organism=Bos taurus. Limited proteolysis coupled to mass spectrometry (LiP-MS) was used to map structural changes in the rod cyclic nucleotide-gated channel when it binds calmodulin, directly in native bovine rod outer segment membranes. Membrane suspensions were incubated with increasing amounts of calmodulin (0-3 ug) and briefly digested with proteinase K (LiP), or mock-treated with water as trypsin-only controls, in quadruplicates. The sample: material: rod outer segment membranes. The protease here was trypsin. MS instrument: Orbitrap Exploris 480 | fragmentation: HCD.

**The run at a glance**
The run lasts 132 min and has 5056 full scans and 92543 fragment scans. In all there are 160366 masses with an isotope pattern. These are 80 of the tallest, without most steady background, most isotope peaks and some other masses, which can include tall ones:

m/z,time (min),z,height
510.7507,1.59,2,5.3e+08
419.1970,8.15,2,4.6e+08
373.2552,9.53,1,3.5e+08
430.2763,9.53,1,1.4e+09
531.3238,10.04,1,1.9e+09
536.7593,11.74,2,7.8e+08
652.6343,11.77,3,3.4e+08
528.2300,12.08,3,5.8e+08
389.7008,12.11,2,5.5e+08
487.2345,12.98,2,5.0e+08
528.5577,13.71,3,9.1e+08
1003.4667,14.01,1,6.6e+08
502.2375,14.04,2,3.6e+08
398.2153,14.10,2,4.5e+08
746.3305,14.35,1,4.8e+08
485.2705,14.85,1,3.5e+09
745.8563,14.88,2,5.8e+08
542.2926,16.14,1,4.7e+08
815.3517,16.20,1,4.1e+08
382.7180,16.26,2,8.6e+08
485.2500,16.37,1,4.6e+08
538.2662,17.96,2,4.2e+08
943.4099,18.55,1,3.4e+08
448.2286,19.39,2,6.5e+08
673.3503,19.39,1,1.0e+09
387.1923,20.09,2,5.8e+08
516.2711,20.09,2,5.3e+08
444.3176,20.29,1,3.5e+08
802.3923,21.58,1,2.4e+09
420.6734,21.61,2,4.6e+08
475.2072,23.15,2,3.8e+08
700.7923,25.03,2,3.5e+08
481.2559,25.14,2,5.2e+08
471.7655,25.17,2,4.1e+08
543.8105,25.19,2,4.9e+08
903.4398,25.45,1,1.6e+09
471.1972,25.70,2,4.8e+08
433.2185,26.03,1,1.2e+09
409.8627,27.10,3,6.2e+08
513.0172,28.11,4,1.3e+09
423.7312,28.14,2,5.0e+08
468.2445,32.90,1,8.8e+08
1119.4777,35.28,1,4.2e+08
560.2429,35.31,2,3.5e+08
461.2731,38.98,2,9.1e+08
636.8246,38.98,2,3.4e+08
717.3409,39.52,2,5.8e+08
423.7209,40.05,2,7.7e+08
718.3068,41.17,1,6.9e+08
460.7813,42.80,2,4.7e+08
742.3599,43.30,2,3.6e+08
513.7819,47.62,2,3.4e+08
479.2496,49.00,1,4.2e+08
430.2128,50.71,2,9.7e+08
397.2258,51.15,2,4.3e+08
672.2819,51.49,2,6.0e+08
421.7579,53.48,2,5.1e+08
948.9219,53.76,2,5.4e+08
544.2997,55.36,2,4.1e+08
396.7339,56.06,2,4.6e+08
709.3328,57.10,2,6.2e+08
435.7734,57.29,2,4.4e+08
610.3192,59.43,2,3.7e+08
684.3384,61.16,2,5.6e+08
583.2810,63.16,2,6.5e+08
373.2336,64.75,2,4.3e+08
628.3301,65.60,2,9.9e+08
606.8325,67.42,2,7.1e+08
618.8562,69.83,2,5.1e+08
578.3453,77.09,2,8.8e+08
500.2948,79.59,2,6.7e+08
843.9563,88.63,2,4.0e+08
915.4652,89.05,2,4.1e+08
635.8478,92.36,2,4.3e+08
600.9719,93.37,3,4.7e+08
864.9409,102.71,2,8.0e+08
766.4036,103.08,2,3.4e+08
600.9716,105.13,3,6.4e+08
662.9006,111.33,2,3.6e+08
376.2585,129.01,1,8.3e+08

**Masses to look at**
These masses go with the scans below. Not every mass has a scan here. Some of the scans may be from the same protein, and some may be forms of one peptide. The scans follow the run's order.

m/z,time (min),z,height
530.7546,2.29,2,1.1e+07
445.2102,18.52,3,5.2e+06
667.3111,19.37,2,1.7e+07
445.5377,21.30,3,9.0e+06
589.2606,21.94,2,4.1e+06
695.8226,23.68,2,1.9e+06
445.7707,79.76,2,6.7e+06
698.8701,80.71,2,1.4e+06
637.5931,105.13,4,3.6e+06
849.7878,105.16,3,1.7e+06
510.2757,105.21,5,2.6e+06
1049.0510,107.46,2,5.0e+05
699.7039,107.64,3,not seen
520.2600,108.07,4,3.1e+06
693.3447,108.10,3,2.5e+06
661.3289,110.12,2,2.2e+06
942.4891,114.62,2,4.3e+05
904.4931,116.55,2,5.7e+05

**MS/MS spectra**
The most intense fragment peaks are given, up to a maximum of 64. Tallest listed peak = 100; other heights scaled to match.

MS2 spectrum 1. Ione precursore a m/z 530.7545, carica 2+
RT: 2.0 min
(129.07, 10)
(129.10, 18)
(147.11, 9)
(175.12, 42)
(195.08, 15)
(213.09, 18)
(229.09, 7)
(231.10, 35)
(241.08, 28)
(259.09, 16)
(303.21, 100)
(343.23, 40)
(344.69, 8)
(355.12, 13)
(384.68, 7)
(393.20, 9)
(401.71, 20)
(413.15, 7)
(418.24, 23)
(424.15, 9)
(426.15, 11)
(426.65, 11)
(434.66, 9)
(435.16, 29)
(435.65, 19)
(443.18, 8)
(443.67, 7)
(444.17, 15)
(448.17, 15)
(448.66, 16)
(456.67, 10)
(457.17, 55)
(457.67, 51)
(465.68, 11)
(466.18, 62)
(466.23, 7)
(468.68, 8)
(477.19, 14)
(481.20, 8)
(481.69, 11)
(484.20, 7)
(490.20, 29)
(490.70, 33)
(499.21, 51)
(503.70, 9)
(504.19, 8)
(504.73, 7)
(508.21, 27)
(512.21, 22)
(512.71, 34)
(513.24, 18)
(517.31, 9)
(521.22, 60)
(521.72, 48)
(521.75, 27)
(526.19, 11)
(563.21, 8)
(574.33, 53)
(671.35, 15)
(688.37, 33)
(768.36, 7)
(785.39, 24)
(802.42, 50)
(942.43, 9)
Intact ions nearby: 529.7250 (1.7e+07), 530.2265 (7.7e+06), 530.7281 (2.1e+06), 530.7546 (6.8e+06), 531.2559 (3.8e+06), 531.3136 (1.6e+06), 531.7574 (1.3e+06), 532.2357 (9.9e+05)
Assignments:
175.12,y1
303.21,y2
418.24,y3
517.31,y4
574.33,y5
688.37,y6
344.69,y6++
802.42,y7
401.71,y7++
466.23,y8++
259.09,b2
671.35,y6-NH3
785.39,y7-NH3
393.20,y7-NH3++
241.08,b2-H2O
355.12,b3-H2O
526.19,b5-H2O
231.10,a2
521.75,precursor-H2O++
Proposed peptide: EENNGVDKR, high, 99%
Source protein: Excitatory amino acid transporter 1 (SLC1A3, P46411) (or a close relative)

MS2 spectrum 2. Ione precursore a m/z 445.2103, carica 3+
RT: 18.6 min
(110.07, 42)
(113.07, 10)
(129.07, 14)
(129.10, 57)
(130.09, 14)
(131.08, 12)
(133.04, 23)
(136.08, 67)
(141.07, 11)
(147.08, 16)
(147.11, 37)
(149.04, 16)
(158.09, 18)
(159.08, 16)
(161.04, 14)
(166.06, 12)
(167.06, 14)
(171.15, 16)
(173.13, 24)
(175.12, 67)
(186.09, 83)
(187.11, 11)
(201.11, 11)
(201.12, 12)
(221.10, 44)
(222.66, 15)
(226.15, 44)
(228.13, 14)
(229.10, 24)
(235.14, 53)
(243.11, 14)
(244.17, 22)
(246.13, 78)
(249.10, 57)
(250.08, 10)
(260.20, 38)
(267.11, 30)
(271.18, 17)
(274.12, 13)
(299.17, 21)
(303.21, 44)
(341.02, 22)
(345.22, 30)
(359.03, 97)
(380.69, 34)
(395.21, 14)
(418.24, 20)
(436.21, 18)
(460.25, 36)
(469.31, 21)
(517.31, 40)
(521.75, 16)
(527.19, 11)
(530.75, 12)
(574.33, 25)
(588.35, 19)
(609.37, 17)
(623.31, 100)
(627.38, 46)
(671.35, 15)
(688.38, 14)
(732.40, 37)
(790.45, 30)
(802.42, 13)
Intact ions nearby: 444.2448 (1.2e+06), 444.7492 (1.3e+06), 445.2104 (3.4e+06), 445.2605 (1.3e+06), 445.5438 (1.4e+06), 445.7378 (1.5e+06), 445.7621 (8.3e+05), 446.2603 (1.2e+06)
Relative to scan 1, this peptide measures about 273.11 Da heavier. The peaks in common include scan 1's y1, y2, y3, y4, y5, y6 and y7.
Assignments:
175.12,y1
303.21,y2
418.24,y3
517.31,y4
574.33,y5
688.38,y6
802.42,y7
530.75,y9++
274.12,b2
158.09,y1-NH3
671.35,y6-NH3
521.75,y9-H2O++
133.04,a1
246.13,a2
Proposed peptide: C[Carbamidomethyl]LEENNGVDKR, medium, 70% / C[Carbamidomethyl]IEENNGVDKR, very low, 25%
The I/L forms fit the peaks equally well.
Source protein: Excitatory amino acid transporter 1 (SLC1A3, P46411) (or a close relative)

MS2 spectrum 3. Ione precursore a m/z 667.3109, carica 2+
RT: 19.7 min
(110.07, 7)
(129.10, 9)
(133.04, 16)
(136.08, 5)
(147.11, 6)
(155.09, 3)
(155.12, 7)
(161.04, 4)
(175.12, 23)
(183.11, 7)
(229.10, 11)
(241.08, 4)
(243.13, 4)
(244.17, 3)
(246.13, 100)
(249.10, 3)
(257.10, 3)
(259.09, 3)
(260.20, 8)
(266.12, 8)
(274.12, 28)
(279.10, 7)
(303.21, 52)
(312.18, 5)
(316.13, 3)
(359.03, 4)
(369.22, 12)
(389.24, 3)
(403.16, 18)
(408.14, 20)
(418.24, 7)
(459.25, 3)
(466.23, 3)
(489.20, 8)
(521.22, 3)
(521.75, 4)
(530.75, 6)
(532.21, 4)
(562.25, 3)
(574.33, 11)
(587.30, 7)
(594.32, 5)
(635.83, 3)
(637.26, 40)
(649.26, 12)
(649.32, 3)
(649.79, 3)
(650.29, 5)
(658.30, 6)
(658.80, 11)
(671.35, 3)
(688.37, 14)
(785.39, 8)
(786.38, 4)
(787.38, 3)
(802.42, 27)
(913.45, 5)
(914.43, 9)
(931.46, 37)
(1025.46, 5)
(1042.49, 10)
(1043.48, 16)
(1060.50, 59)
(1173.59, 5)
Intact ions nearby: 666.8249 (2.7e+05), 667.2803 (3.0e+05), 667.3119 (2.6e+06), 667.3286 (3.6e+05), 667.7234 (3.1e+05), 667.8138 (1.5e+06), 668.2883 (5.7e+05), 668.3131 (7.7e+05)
Against scan 1, this peptide measures about 273.11 Da heavier. The peaks in common include that scan's y1, y2, y3, y5, y6, y7 and y8++. Moved by the same mass: that scan's b2 to 532.21 (b4 here).
Assignments:
175.12,y1
303.21,y2
418.24,y3
574.33,y5
688.37,y6
802.42,y7
931.46,y8
466.23,y8++
1060.50,y9
530.75,y9++
1173.59,y10
587.30,y10++
274.12,b2
403.16,b3
532.21,b4
671.35,y6-NH3
785.39,y7-NH3
913.45,y8-H2O
914.43,y8-NH3
1042.49,y9-H2O
1043.48,y9-NH3
521.75,y9-H2O++
133.04,a1
246.13,a2
658.30,precursor-H2O++
658.80,precursor-NH3++
241.08,int. EE-H2O
243.13,int. LE
259.09,int. EE
Proposed peptide: C[Carbamidomethyl]LEENNGVDKR, medium, 70% / C[Carbamidomethyl]IEENNGVDKR, very low, 25%
The I/L forms fit the peaks equally well.
Source protein: Excitatory amino acid transporter 1 (SLC1A3, P46411) (or a close relative)

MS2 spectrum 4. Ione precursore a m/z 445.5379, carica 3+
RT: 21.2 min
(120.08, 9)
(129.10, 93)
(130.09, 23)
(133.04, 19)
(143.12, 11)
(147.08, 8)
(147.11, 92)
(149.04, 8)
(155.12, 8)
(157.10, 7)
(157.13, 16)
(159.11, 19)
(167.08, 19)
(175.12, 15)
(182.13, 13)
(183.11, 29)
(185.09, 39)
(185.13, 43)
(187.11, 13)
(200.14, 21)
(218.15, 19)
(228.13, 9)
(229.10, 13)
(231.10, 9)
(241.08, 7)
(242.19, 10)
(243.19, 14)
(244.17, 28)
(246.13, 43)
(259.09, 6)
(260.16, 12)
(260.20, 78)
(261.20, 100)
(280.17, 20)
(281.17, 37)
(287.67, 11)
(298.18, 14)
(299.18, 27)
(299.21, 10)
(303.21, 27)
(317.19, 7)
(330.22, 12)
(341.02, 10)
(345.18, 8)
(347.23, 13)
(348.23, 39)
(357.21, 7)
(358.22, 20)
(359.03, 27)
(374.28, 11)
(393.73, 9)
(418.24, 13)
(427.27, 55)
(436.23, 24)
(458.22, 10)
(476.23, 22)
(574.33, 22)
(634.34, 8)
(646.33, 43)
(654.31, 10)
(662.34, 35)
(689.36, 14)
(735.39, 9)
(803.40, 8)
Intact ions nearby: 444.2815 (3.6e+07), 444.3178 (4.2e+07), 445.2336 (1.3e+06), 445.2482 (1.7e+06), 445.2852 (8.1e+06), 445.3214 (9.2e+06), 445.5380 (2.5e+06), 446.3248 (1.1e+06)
Assignments:
175.12,y1
303.21,y2
418.24,y3
574.33,y5
287.67,y5++
689.36,y6
345.18,y6++
803.40,y7
133.04,a1
246.13,a2
Proposed peptide: C[Carbamidomethyl]IEENN[Deamidated]GVDKR, low, 40% / C[Carbamidomethyl]LEENN[Deamidated]GVDKR, low, 40%
The I/L forms fit the peaks equally well.
Source protein: Excitatory amino acid transporter 1 (SLC1A3, P46411) (or a close relative), if the peptide is right

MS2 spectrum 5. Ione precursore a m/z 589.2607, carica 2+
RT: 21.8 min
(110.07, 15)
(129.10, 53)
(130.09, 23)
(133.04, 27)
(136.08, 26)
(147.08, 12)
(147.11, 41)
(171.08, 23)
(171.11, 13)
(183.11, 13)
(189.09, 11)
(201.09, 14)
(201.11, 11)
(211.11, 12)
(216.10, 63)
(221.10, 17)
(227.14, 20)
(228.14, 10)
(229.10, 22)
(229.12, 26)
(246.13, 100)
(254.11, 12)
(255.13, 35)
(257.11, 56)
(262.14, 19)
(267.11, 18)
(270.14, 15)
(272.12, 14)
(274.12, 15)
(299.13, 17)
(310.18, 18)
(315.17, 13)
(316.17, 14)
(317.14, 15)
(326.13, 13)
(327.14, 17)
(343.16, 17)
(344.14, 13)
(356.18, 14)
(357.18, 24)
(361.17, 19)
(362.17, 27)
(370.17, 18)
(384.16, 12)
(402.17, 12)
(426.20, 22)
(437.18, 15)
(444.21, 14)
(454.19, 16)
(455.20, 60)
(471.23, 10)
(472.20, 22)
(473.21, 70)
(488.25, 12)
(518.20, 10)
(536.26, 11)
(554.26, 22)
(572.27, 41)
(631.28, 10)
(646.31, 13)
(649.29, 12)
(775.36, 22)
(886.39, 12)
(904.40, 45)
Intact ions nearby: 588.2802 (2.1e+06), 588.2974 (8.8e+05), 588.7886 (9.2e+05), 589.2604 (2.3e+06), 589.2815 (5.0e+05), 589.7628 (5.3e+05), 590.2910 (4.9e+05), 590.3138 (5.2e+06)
Assignments:
147.11,y1
262.14,y2
646.31,y6
775.36,y7
904.40,y8
274.12,b2
129.10,y1-H2O
130.09,y1-NH3
886.39,y8-H2O
133.04,a1
246.13,a2
272.12,int. GVD
Proposed peptide: C[Carbamidomethyl]LEENNGVDK, medium, 70% / C[Carbamidomethyl]IEENNGVDK, very low, 25%
The I/L forms fit the peaks equally well.
Source protein: Excitatory amino acid transporter 1 (SLC1A3, P46411) (or a close relative)

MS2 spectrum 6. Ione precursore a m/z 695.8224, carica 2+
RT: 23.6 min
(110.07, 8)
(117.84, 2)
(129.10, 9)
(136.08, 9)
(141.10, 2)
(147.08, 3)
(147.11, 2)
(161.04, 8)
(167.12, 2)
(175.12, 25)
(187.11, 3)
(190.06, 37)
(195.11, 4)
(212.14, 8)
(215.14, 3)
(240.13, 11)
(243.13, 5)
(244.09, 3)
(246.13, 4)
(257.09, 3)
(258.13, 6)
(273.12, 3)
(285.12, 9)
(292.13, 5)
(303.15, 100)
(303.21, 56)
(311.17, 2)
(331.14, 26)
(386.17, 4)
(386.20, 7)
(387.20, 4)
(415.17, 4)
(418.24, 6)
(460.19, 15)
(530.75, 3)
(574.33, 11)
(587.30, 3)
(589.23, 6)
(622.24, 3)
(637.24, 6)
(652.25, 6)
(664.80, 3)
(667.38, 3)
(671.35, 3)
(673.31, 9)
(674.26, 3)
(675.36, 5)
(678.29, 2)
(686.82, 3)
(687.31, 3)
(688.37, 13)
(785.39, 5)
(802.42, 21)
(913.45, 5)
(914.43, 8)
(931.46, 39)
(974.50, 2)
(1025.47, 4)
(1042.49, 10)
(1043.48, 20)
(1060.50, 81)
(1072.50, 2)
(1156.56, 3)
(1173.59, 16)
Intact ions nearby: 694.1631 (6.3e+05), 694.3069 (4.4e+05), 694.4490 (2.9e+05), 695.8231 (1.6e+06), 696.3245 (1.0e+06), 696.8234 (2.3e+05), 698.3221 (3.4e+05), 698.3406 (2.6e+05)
Assignments:
175.12,y1
303.21,y2
418.24,y3
574.33,y5
688.37,y6
802.42,y7
931.46,y8
1060.50,y9
530.75,y9++
1173.59,y10
587.30,y10++
331.14,b2
460.19,b3
589.23,b4
671.35,y6-NH3
785.39,y7-NH3
913.45,y8-H2O
914.43,y8-NH3
1042.49,y9-H2O
1043.48,y9-NH3
1156.56,y10-NH3
190.06,a1
303.15,a2
686.82,precursor-H2O++
687.31,precursor-NH3++
215.14,int. IE-CO
243.13,int. IE
244.09,int. EN
386.17,int. NGVD
Proposed peptide: [Carbamidomethyl]-C[Carbamidomethyl]IEENNGVDKR, low, 45% / [Carbamidomethyl]-C[Carbamidomethyl]LEENNGVDKR, low, 45%
The I/L forms fit the peaks equally well.
Source protein: Excitatory amino acid transporter 1 (SLC1A3, P46411) (or a close relative)

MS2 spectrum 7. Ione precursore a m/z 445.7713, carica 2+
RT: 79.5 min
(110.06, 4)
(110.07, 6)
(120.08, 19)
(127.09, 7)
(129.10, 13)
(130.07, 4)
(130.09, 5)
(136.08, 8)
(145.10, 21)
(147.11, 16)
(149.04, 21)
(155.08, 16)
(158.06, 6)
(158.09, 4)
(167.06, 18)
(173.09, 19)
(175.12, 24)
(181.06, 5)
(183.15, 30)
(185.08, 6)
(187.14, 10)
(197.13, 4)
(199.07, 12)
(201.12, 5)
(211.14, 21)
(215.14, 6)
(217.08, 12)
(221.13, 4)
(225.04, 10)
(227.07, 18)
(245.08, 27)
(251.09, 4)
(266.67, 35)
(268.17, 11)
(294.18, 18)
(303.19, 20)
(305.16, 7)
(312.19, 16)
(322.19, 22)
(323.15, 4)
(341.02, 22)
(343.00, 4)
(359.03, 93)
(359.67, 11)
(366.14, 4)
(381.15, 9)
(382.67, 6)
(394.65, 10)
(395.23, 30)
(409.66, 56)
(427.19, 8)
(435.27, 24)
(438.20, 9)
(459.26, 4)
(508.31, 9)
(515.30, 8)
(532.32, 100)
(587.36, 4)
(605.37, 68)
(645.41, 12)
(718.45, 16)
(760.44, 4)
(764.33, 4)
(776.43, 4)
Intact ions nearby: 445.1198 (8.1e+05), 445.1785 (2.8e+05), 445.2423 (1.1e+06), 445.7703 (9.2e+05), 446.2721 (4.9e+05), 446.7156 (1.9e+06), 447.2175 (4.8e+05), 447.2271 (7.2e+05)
Assignments:
147.11,y1
294.18,y2
395.23,y3
508.31,y4
605.37,y5
303.19,y5++
718.45,y6
173.09,b2
129.10,y1-H2O
130.09,y1-NH3
587.36,y5-H2O
155.08,b2-H2O
268.17,b3-H2O
145.10,a2
312.19,int. TLP
459.26,int. PITF
120.08,immonium F
Proposed peptide: ATLPITFK, high, 99%
Source protein: Excitatory amino acid transporter 1 (SLC1A3, P46411)

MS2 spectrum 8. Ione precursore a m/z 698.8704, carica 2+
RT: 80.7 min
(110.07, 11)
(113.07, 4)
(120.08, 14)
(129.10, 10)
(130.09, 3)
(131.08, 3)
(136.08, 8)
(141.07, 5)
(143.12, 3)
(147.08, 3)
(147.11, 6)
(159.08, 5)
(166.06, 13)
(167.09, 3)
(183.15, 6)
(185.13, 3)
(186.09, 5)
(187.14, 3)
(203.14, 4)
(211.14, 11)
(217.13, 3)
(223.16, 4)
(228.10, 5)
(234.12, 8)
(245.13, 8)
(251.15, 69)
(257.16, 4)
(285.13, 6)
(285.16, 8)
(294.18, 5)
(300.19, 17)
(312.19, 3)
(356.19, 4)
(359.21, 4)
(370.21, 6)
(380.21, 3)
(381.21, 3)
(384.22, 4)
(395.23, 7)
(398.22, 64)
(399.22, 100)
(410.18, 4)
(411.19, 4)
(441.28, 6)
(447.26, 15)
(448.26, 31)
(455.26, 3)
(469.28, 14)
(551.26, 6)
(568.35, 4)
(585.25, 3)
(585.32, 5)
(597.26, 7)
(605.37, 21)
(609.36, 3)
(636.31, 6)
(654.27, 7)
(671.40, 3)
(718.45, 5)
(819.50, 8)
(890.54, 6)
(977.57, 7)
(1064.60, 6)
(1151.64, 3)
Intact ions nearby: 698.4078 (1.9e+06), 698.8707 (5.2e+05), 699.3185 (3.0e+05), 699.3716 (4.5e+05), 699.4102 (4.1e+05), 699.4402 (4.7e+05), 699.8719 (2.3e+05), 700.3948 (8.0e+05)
Against scan 7, this peptide measures about 506.20 Da heavier. Recurring here: that scan's y1, y2, y3, y5 and y6.
Assignments:
147.11,y1
294.18,y2
395.23,y3
605.37,y5
718.45,y6
819.50,y7
890.54,y8
977.57,y9
1064.60,y10
1151.64,y11
159.08,b2
129.10,y1-H2O
130.09,y1-NH3
141.07,b2-H2O
228.10,b3-H2O
131.08,a2
120.08,immonium F
Proposed peptide: GTSSSSATLPITFK, high, 99%
Source protein: Excitatory amino acid transporter 1 (SLC1A3, P46411)

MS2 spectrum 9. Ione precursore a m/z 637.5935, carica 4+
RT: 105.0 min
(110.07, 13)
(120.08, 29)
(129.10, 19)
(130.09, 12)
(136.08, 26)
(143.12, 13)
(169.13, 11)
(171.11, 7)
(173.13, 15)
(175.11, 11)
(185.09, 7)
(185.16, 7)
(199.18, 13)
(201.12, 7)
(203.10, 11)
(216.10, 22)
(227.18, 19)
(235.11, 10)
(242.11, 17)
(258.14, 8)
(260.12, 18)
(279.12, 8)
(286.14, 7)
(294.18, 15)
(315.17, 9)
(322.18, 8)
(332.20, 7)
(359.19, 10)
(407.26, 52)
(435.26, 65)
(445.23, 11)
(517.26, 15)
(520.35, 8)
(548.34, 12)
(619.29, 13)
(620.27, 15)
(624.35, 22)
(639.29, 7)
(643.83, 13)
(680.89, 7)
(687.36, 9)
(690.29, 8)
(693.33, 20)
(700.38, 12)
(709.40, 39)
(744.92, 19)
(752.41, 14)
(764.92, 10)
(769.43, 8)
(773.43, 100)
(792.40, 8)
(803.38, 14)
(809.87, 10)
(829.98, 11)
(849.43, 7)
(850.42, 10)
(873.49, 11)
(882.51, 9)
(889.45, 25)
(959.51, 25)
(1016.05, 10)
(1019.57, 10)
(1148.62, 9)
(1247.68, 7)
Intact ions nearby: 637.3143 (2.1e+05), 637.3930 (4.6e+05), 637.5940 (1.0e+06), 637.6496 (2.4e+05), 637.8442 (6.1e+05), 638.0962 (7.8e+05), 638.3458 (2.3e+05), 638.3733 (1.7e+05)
Assignments:
769.43,y6
882.51,y7
1019.57,y8
1148.62,y9
1247.68,y10
624.35,y10++
680.89,y11++
709.40,y12++
744.92,y13++
773.43,y14++
829.98,y15++
873.49,y16++
959.51,y18++
1016.05,y19++
203.10,b2
517.26,b5
129.10,y1-H2O
130.09,y1-NH3
752.41,y6-NH3
764.92,y14-NH3++
185.09,b2-H2O
286.14,b3-H2O
175.11,a2
258.14,int. SLG
315.17,int. TNV
110.07,immonium H
Proposed peptide: TTTNVLGDSLGAGIVEHLSRHELK, high, 99%
Source protein: Excitatory amino acid transporter 1 (SLC1A3, P46411)

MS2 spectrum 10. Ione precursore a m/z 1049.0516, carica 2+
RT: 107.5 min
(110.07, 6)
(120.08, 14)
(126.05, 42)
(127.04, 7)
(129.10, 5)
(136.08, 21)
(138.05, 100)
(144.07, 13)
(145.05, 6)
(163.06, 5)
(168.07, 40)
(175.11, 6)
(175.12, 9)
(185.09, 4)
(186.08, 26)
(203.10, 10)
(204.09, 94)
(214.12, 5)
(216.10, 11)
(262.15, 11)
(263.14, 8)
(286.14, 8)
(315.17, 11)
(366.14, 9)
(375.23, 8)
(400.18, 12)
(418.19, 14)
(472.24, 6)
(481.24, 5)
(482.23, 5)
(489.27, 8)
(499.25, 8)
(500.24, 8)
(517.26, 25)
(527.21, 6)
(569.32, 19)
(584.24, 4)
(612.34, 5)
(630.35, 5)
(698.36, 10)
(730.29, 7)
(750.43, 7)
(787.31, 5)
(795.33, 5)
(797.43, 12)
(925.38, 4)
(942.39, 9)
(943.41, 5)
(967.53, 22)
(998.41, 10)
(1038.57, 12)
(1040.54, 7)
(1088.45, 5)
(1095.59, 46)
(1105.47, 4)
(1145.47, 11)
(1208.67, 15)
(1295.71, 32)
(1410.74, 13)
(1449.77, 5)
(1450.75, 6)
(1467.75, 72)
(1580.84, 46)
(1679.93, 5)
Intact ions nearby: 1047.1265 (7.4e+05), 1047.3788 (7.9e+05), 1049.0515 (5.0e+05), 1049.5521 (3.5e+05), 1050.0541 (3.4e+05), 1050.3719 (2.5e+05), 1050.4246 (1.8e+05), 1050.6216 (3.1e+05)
Relative to scan 9, this peptide measures about 450.26 Da lighter. The peaks in common include scan 9's b2 and b5. Moved by the same mass: scan 9's y8 to 569.32 (y4 here), y9 to 698.36 (y5 here), y10 to 797.43 (y6 here).
Assignments:
175.12,y1
262.15,y2
375.23,y3
569.32,y4
698.36,y5
797.43,y6
967.53,y8
1038.57,y9
1095.59,y10
1208.67,y11
1295.71,y12
1410.74,y13
1467.75,y14
1580.84,y15
203.10,b2
418.19,b4
517.26,b5
630.35,b6
185.09,b2-H2O
286.14,b3-H2O
400.18,b4-H2O
499.25,b5-H2O
500.24,b5-NH3
612.34,b6-H2O
175.11,a2
489.27,a5
1040.54,precursor-NH3++
214.12,int. NV
216.10,int. TN
315.17,int. TNV
110.07,immonium H
Proposed peptide: TTTNVLGDSLGAGIVEH[Carbamidomethyl]LSR, fairly high, 90%
Source protein: Excitatory amino acid transporter 1 (SLC1A3, P46411)

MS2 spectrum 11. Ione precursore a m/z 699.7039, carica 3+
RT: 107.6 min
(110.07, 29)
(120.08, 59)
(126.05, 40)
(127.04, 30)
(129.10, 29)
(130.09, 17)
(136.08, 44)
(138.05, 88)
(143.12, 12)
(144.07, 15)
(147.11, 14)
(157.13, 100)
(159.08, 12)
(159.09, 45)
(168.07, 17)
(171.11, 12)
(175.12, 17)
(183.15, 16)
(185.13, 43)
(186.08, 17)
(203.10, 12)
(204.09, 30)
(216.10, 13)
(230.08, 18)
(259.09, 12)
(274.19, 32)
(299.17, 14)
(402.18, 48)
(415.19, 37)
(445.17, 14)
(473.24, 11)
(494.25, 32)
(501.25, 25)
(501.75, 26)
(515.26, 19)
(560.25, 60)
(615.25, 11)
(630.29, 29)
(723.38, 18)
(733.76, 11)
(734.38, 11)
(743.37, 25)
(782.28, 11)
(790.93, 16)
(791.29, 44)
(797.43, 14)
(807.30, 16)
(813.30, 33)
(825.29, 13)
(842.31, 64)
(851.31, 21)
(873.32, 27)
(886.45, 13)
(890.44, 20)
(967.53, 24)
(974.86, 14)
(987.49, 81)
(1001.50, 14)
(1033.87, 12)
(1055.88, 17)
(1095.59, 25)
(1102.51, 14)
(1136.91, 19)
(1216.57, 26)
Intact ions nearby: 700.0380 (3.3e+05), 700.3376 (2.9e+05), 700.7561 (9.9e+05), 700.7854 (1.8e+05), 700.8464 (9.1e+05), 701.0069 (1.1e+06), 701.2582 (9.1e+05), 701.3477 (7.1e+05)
Assignments:
175.12,y1
797.43,y6
967.53,y8
1095.59,y10
734.38,y14++
790.93,y15++
203.10,b2
110.07,immonium H
Proposed peptide: TTTNVLGDSLGAGIVEH[Carbamidomethyl]LSR, very low, 35%
Source protein: Excitatory amino acid transporter 1 (SLC1A3, P46411), if the peptide is right

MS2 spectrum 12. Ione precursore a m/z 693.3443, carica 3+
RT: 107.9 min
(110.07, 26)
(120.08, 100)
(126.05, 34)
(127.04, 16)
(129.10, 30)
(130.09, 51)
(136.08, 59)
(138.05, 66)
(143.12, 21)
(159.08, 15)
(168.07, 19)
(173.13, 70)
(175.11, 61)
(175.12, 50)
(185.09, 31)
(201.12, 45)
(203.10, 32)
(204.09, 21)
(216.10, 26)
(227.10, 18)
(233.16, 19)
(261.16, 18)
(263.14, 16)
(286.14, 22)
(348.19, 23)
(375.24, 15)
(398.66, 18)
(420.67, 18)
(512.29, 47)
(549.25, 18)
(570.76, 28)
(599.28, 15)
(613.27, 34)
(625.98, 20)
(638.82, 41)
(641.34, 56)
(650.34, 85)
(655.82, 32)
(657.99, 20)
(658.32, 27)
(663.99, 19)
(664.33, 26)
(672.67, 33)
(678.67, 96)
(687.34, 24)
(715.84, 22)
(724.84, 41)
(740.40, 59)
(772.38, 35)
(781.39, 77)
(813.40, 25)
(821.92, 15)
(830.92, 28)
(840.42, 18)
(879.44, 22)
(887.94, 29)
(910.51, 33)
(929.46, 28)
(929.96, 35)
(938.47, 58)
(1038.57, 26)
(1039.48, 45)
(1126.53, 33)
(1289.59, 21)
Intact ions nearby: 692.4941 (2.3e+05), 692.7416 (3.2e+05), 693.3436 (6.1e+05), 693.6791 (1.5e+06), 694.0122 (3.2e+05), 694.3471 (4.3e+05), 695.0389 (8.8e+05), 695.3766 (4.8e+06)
Relative to scan 10, this peptide measures about 19.08 Da lighter. Shared peaks include that scan's b2, y1 and y3.
Assignments:
175.12,y1
375.24,y3
512.29,y4
641.34,y5
740.40,y6
910.51,y8
1038.57,y10
724.84,y14++
781.39,y15++
830.92,y16++
887.94,y17++
938.47,y18++
625.98,y18+++
203.10,b2
715.84,y14-H2O++
772.38,y15-H2O++
821.92,y16-H2O++
879.44,y17-NH3++
929.46,y18-H2O++
185.09,b2-H2O
286.14,b3-H2O
175.11,a2
687.34,precursor-H2O+++
110.07,immonium H
929.96,y18-H2O++ isotope
Proposed peptide: TTTNVLGDSLGAGIVEHLSR with a calcium ion in place of two protons (+37.947 Da) (unlocalised), fairly high, 90%
Source protein: Excitatory amino acid transporter 1 (SLC1A3, P46411)

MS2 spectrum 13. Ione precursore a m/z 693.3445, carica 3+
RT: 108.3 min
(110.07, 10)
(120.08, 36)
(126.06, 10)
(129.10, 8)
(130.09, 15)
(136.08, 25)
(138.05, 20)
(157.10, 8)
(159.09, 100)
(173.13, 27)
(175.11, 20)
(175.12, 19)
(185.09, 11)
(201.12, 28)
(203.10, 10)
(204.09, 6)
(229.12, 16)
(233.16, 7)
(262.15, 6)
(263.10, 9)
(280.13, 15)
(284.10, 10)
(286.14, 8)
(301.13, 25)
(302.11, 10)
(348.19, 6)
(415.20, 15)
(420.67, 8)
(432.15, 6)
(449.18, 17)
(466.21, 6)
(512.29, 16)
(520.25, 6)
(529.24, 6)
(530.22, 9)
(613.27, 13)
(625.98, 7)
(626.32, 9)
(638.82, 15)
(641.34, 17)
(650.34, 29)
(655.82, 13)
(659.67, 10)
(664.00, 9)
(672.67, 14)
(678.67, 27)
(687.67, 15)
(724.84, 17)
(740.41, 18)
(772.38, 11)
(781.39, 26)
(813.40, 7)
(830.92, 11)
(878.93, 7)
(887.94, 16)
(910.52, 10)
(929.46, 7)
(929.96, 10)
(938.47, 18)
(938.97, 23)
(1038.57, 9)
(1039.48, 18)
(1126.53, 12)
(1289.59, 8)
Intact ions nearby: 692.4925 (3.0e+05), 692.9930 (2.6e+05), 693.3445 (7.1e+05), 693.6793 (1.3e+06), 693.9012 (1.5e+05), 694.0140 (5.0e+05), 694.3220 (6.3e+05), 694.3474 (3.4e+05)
Same precursor as scan 12 and at about the same time. The peaks in common include scan 12's y8, y10, y14++, y15++, y16++, y17++, y18++ and y18+++.
Assignments:
175.12,y1
262.15,y2
512.29,y4
641.34,y5
740.41,y6
910.52,y8
1038.57,y10
724.84,y14++
781.39,y15++
830.92,y16++
887.94,y17++
938.47,y18++
625.98,y18+++
659.67,y19+++
203.10,b2
772.38,y15-H2O++
878.93,y17-H2O++
929.46,y18-H2O++
929.96,y18-NH3++
185.09,b2-H2O
286.14,b3-H2O
175.11,a2
687.67,precursor-NH3+++
110.07,immonium H
626.32,y18+++ isotope
938.97,y18++ isotope
Proposed peptide: TTTNVLGDSLGAGIVEHLSR, carrying a calcium ion in place of two protons (+37.947 Da) at an undetermined site, fairly high, 90%
Source protein: Excitatory amino acid transporter 1 (SLC1A3, P46411)

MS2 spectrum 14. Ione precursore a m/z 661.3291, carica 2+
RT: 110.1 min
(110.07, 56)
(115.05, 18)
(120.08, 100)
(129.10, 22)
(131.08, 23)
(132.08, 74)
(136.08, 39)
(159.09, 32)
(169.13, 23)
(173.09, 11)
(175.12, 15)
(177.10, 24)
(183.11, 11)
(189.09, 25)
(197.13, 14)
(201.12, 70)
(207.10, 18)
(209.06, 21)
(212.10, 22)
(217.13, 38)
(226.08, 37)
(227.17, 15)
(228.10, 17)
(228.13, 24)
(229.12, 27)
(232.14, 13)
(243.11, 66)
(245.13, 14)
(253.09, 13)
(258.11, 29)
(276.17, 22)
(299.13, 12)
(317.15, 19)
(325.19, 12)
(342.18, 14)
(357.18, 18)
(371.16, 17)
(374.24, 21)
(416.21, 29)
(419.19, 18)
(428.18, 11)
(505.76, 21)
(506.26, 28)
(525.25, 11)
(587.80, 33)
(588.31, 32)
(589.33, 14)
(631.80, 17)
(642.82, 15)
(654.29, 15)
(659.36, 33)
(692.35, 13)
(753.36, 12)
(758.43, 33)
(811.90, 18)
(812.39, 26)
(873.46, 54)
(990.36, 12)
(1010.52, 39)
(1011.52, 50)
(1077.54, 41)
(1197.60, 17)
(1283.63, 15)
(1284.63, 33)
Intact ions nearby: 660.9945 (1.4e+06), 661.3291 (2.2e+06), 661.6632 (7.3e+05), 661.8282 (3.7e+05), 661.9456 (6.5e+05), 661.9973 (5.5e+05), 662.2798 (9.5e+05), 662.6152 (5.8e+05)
Assignments:
525.25,y4
654.29,y5
753.36,y6
1077.54,y9
587.80,y10++
245.13,b2
342.18,b3
129.10,y1-H2O
276.17,y2-H2O
217.13,a2
120.08,immonium F
Proposed peptide: FPPNLVEAC[Carbamidomethyl]FK, medium, 75%
Source protein: Excitatory amino acid transporter 1 (SLC1A3, P46411), if the peptide is right

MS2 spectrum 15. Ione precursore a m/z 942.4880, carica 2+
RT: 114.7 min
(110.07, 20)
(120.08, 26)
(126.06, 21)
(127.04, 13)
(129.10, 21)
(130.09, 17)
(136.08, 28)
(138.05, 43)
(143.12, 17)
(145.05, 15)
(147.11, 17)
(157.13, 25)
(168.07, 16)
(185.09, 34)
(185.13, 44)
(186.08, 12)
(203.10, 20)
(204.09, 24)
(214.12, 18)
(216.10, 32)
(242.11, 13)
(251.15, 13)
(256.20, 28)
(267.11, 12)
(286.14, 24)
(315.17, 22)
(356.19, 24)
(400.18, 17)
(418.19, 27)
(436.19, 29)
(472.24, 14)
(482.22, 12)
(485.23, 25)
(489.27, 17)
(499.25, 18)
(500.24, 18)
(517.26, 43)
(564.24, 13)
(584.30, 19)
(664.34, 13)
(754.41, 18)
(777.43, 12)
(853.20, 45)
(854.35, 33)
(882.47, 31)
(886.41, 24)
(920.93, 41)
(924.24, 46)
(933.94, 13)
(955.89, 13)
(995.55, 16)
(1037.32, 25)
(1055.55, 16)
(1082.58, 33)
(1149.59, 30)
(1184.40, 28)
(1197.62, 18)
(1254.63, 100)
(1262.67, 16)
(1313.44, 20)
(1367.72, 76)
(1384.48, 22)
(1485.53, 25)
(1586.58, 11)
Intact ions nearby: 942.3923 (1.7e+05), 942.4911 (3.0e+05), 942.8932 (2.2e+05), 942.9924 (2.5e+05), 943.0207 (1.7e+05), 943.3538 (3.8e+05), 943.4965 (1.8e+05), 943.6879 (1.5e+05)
Against scan 10, this peptide measures about 213.13 Da lighter. The peaks in common include scan 10's b2, b4 and b5. Shifted by that mass: that scan's y4 to 356.19 (y3 here), y5 to 485.23 (y4 here), y6 to 584.30 (y5 here), y8 to 754.41 (y7 here), y10 to 882.47 (y9 here).
Assignments:
356.19,y3
485.23,y4
584.30,y5
754.41,y7
882.47,y9
995.55,y10
1082.58,y11
1197.62,y12
1254.63,y13
1367.72,y14
203.10,b2
418.19,b4
517.26,b5
185.09,b2-H2O
286.14,b3-H2O
400.18,b4-H2O
499.25,b5-H2O
500.24,b5-NH3
489.27,a5
315.17,int. TNV
110.07,immonium H
Proposed peptide: TTTNVLGDSLGAGIVEHLS, high, 99%
Source protein: Excitatory amino acid transporter 1 (SLC1A3, P46411)

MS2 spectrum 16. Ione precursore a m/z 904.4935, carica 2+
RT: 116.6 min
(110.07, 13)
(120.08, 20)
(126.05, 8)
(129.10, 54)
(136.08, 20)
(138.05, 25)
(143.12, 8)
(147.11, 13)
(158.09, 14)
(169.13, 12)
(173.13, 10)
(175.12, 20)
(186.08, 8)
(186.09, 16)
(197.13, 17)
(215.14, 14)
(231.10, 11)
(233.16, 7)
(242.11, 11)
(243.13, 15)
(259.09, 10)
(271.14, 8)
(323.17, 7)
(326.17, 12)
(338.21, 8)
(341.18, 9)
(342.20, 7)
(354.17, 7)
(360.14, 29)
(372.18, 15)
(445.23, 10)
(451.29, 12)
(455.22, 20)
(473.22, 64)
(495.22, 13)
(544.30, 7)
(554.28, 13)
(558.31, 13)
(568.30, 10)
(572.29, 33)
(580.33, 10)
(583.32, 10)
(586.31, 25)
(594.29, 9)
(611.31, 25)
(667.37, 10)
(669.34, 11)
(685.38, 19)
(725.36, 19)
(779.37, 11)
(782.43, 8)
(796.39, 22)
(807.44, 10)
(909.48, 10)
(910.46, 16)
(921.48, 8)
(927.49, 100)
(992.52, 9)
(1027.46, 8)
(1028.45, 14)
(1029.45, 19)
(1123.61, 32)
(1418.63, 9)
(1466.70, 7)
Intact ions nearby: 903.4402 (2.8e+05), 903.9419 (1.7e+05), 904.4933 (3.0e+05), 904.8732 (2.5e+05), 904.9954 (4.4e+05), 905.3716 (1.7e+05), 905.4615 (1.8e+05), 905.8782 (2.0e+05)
Assignments:
927.49,y10
1123.61,y12
215.14,b2
473.22,b4
586.31,b5
685.38,b6
782.43,b7
909.48,y10-H2O
910.46,y10-NH3
197.13,b2-H2O
326.17,b3-H2O
568.30,b5-H2O
667.37,b6-H2O
445.23,a4
558.31,a5
242.11,int. PGS
271.14,int. VNG
341.18,int. VPGS
342.20,int. ELV
354.17,int. EEL-H2O
360.14,int. TEE
372.18,int. EEL
Proposed peptide: ITEELVPVPGSVNGVNAL, fairly high, 90%
Source protein: Excitatory amino acid transporter 1 (SLC1A3, P46411)

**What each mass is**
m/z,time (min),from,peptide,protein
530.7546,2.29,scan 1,EENNGVDKR,SLC1A3 (or a close relative)
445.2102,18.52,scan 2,C[Carbamidomethyl]LEENNGVDKR (I or L uncertain),SLC1A3 (or a close relative)
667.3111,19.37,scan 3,C[Carbamidomethyl]LEENNGVDKR (I or L uncertain),SLC1A3 (or a close relative)
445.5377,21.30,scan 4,C[Carbamidomethyl]IEENN[Deamidated]GVDKR (only a guess),"SLC1A3 (or a close relative), if the peptide is right"
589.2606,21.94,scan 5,C[Carbamidomethyl]LEENNGVDK (I or L uncertain),SLC1A3 (or a close relative)
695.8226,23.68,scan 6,[Carbamidomethyl]-C[Carbamidomethyl]IEENNGVDKR (I or L uncertain),SLC1A3 (or a close relative)
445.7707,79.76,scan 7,ATLPITFK,SLC1A3
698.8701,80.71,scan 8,GTSSSSATLPITFK,SLC1A3
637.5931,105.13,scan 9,TTTNVLGDSLGAGIVEHLSRHELK,SLC1A3
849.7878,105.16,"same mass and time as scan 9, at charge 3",TTTNVLGDSLGAGIVEHLSRHELK,SLC1A3
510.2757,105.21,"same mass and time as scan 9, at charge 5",TTTNVLGDSLGAGIVEHLSRHELK,SLC1A3
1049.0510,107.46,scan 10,TTTNVLGDSLGAGIVEH[Carbamidomethyl]LSR,SLC1A3
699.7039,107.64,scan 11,TTTNVLGDSLGAGIVEH[Carbamidomethyl]LSR (only a guess),"SLC1A3, if the peptide is right"
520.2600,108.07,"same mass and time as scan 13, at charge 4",TTTNVLGDSLGAGIVEHLSR + a calcium ion in place of two protons (+37.947 Da) (site open),SLC1A3
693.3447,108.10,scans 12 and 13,TTTNVLGDSLGAGIVEHLSR + a calcium ion in place of two protons (+37.947 Da) (site open),SLC1A3
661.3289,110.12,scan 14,FPPNLVEAC[Carbamidomethyl]FK (uncertain),"SLC1A3, if the peptide is right"
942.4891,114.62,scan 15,TTTNVLGDSLGAGIVEHLS,SLC1A3
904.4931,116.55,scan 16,ITEELVPVPGSVNGVNAL,SLC1A3

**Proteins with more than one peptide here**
- Scans 1, 2, 3, 5, 6, 7, 8, 9, 10, 12, 13, 15 and 16: 10 peptides of Excitatory amino acid transporter 1 (SLC1A3, P46411). These scans cover residues 227-244, 361-385 and 480-503 of its 542 residues. 4 of the peptides could also come from a close relative. Scans 4, 11 and 14 may belong here too.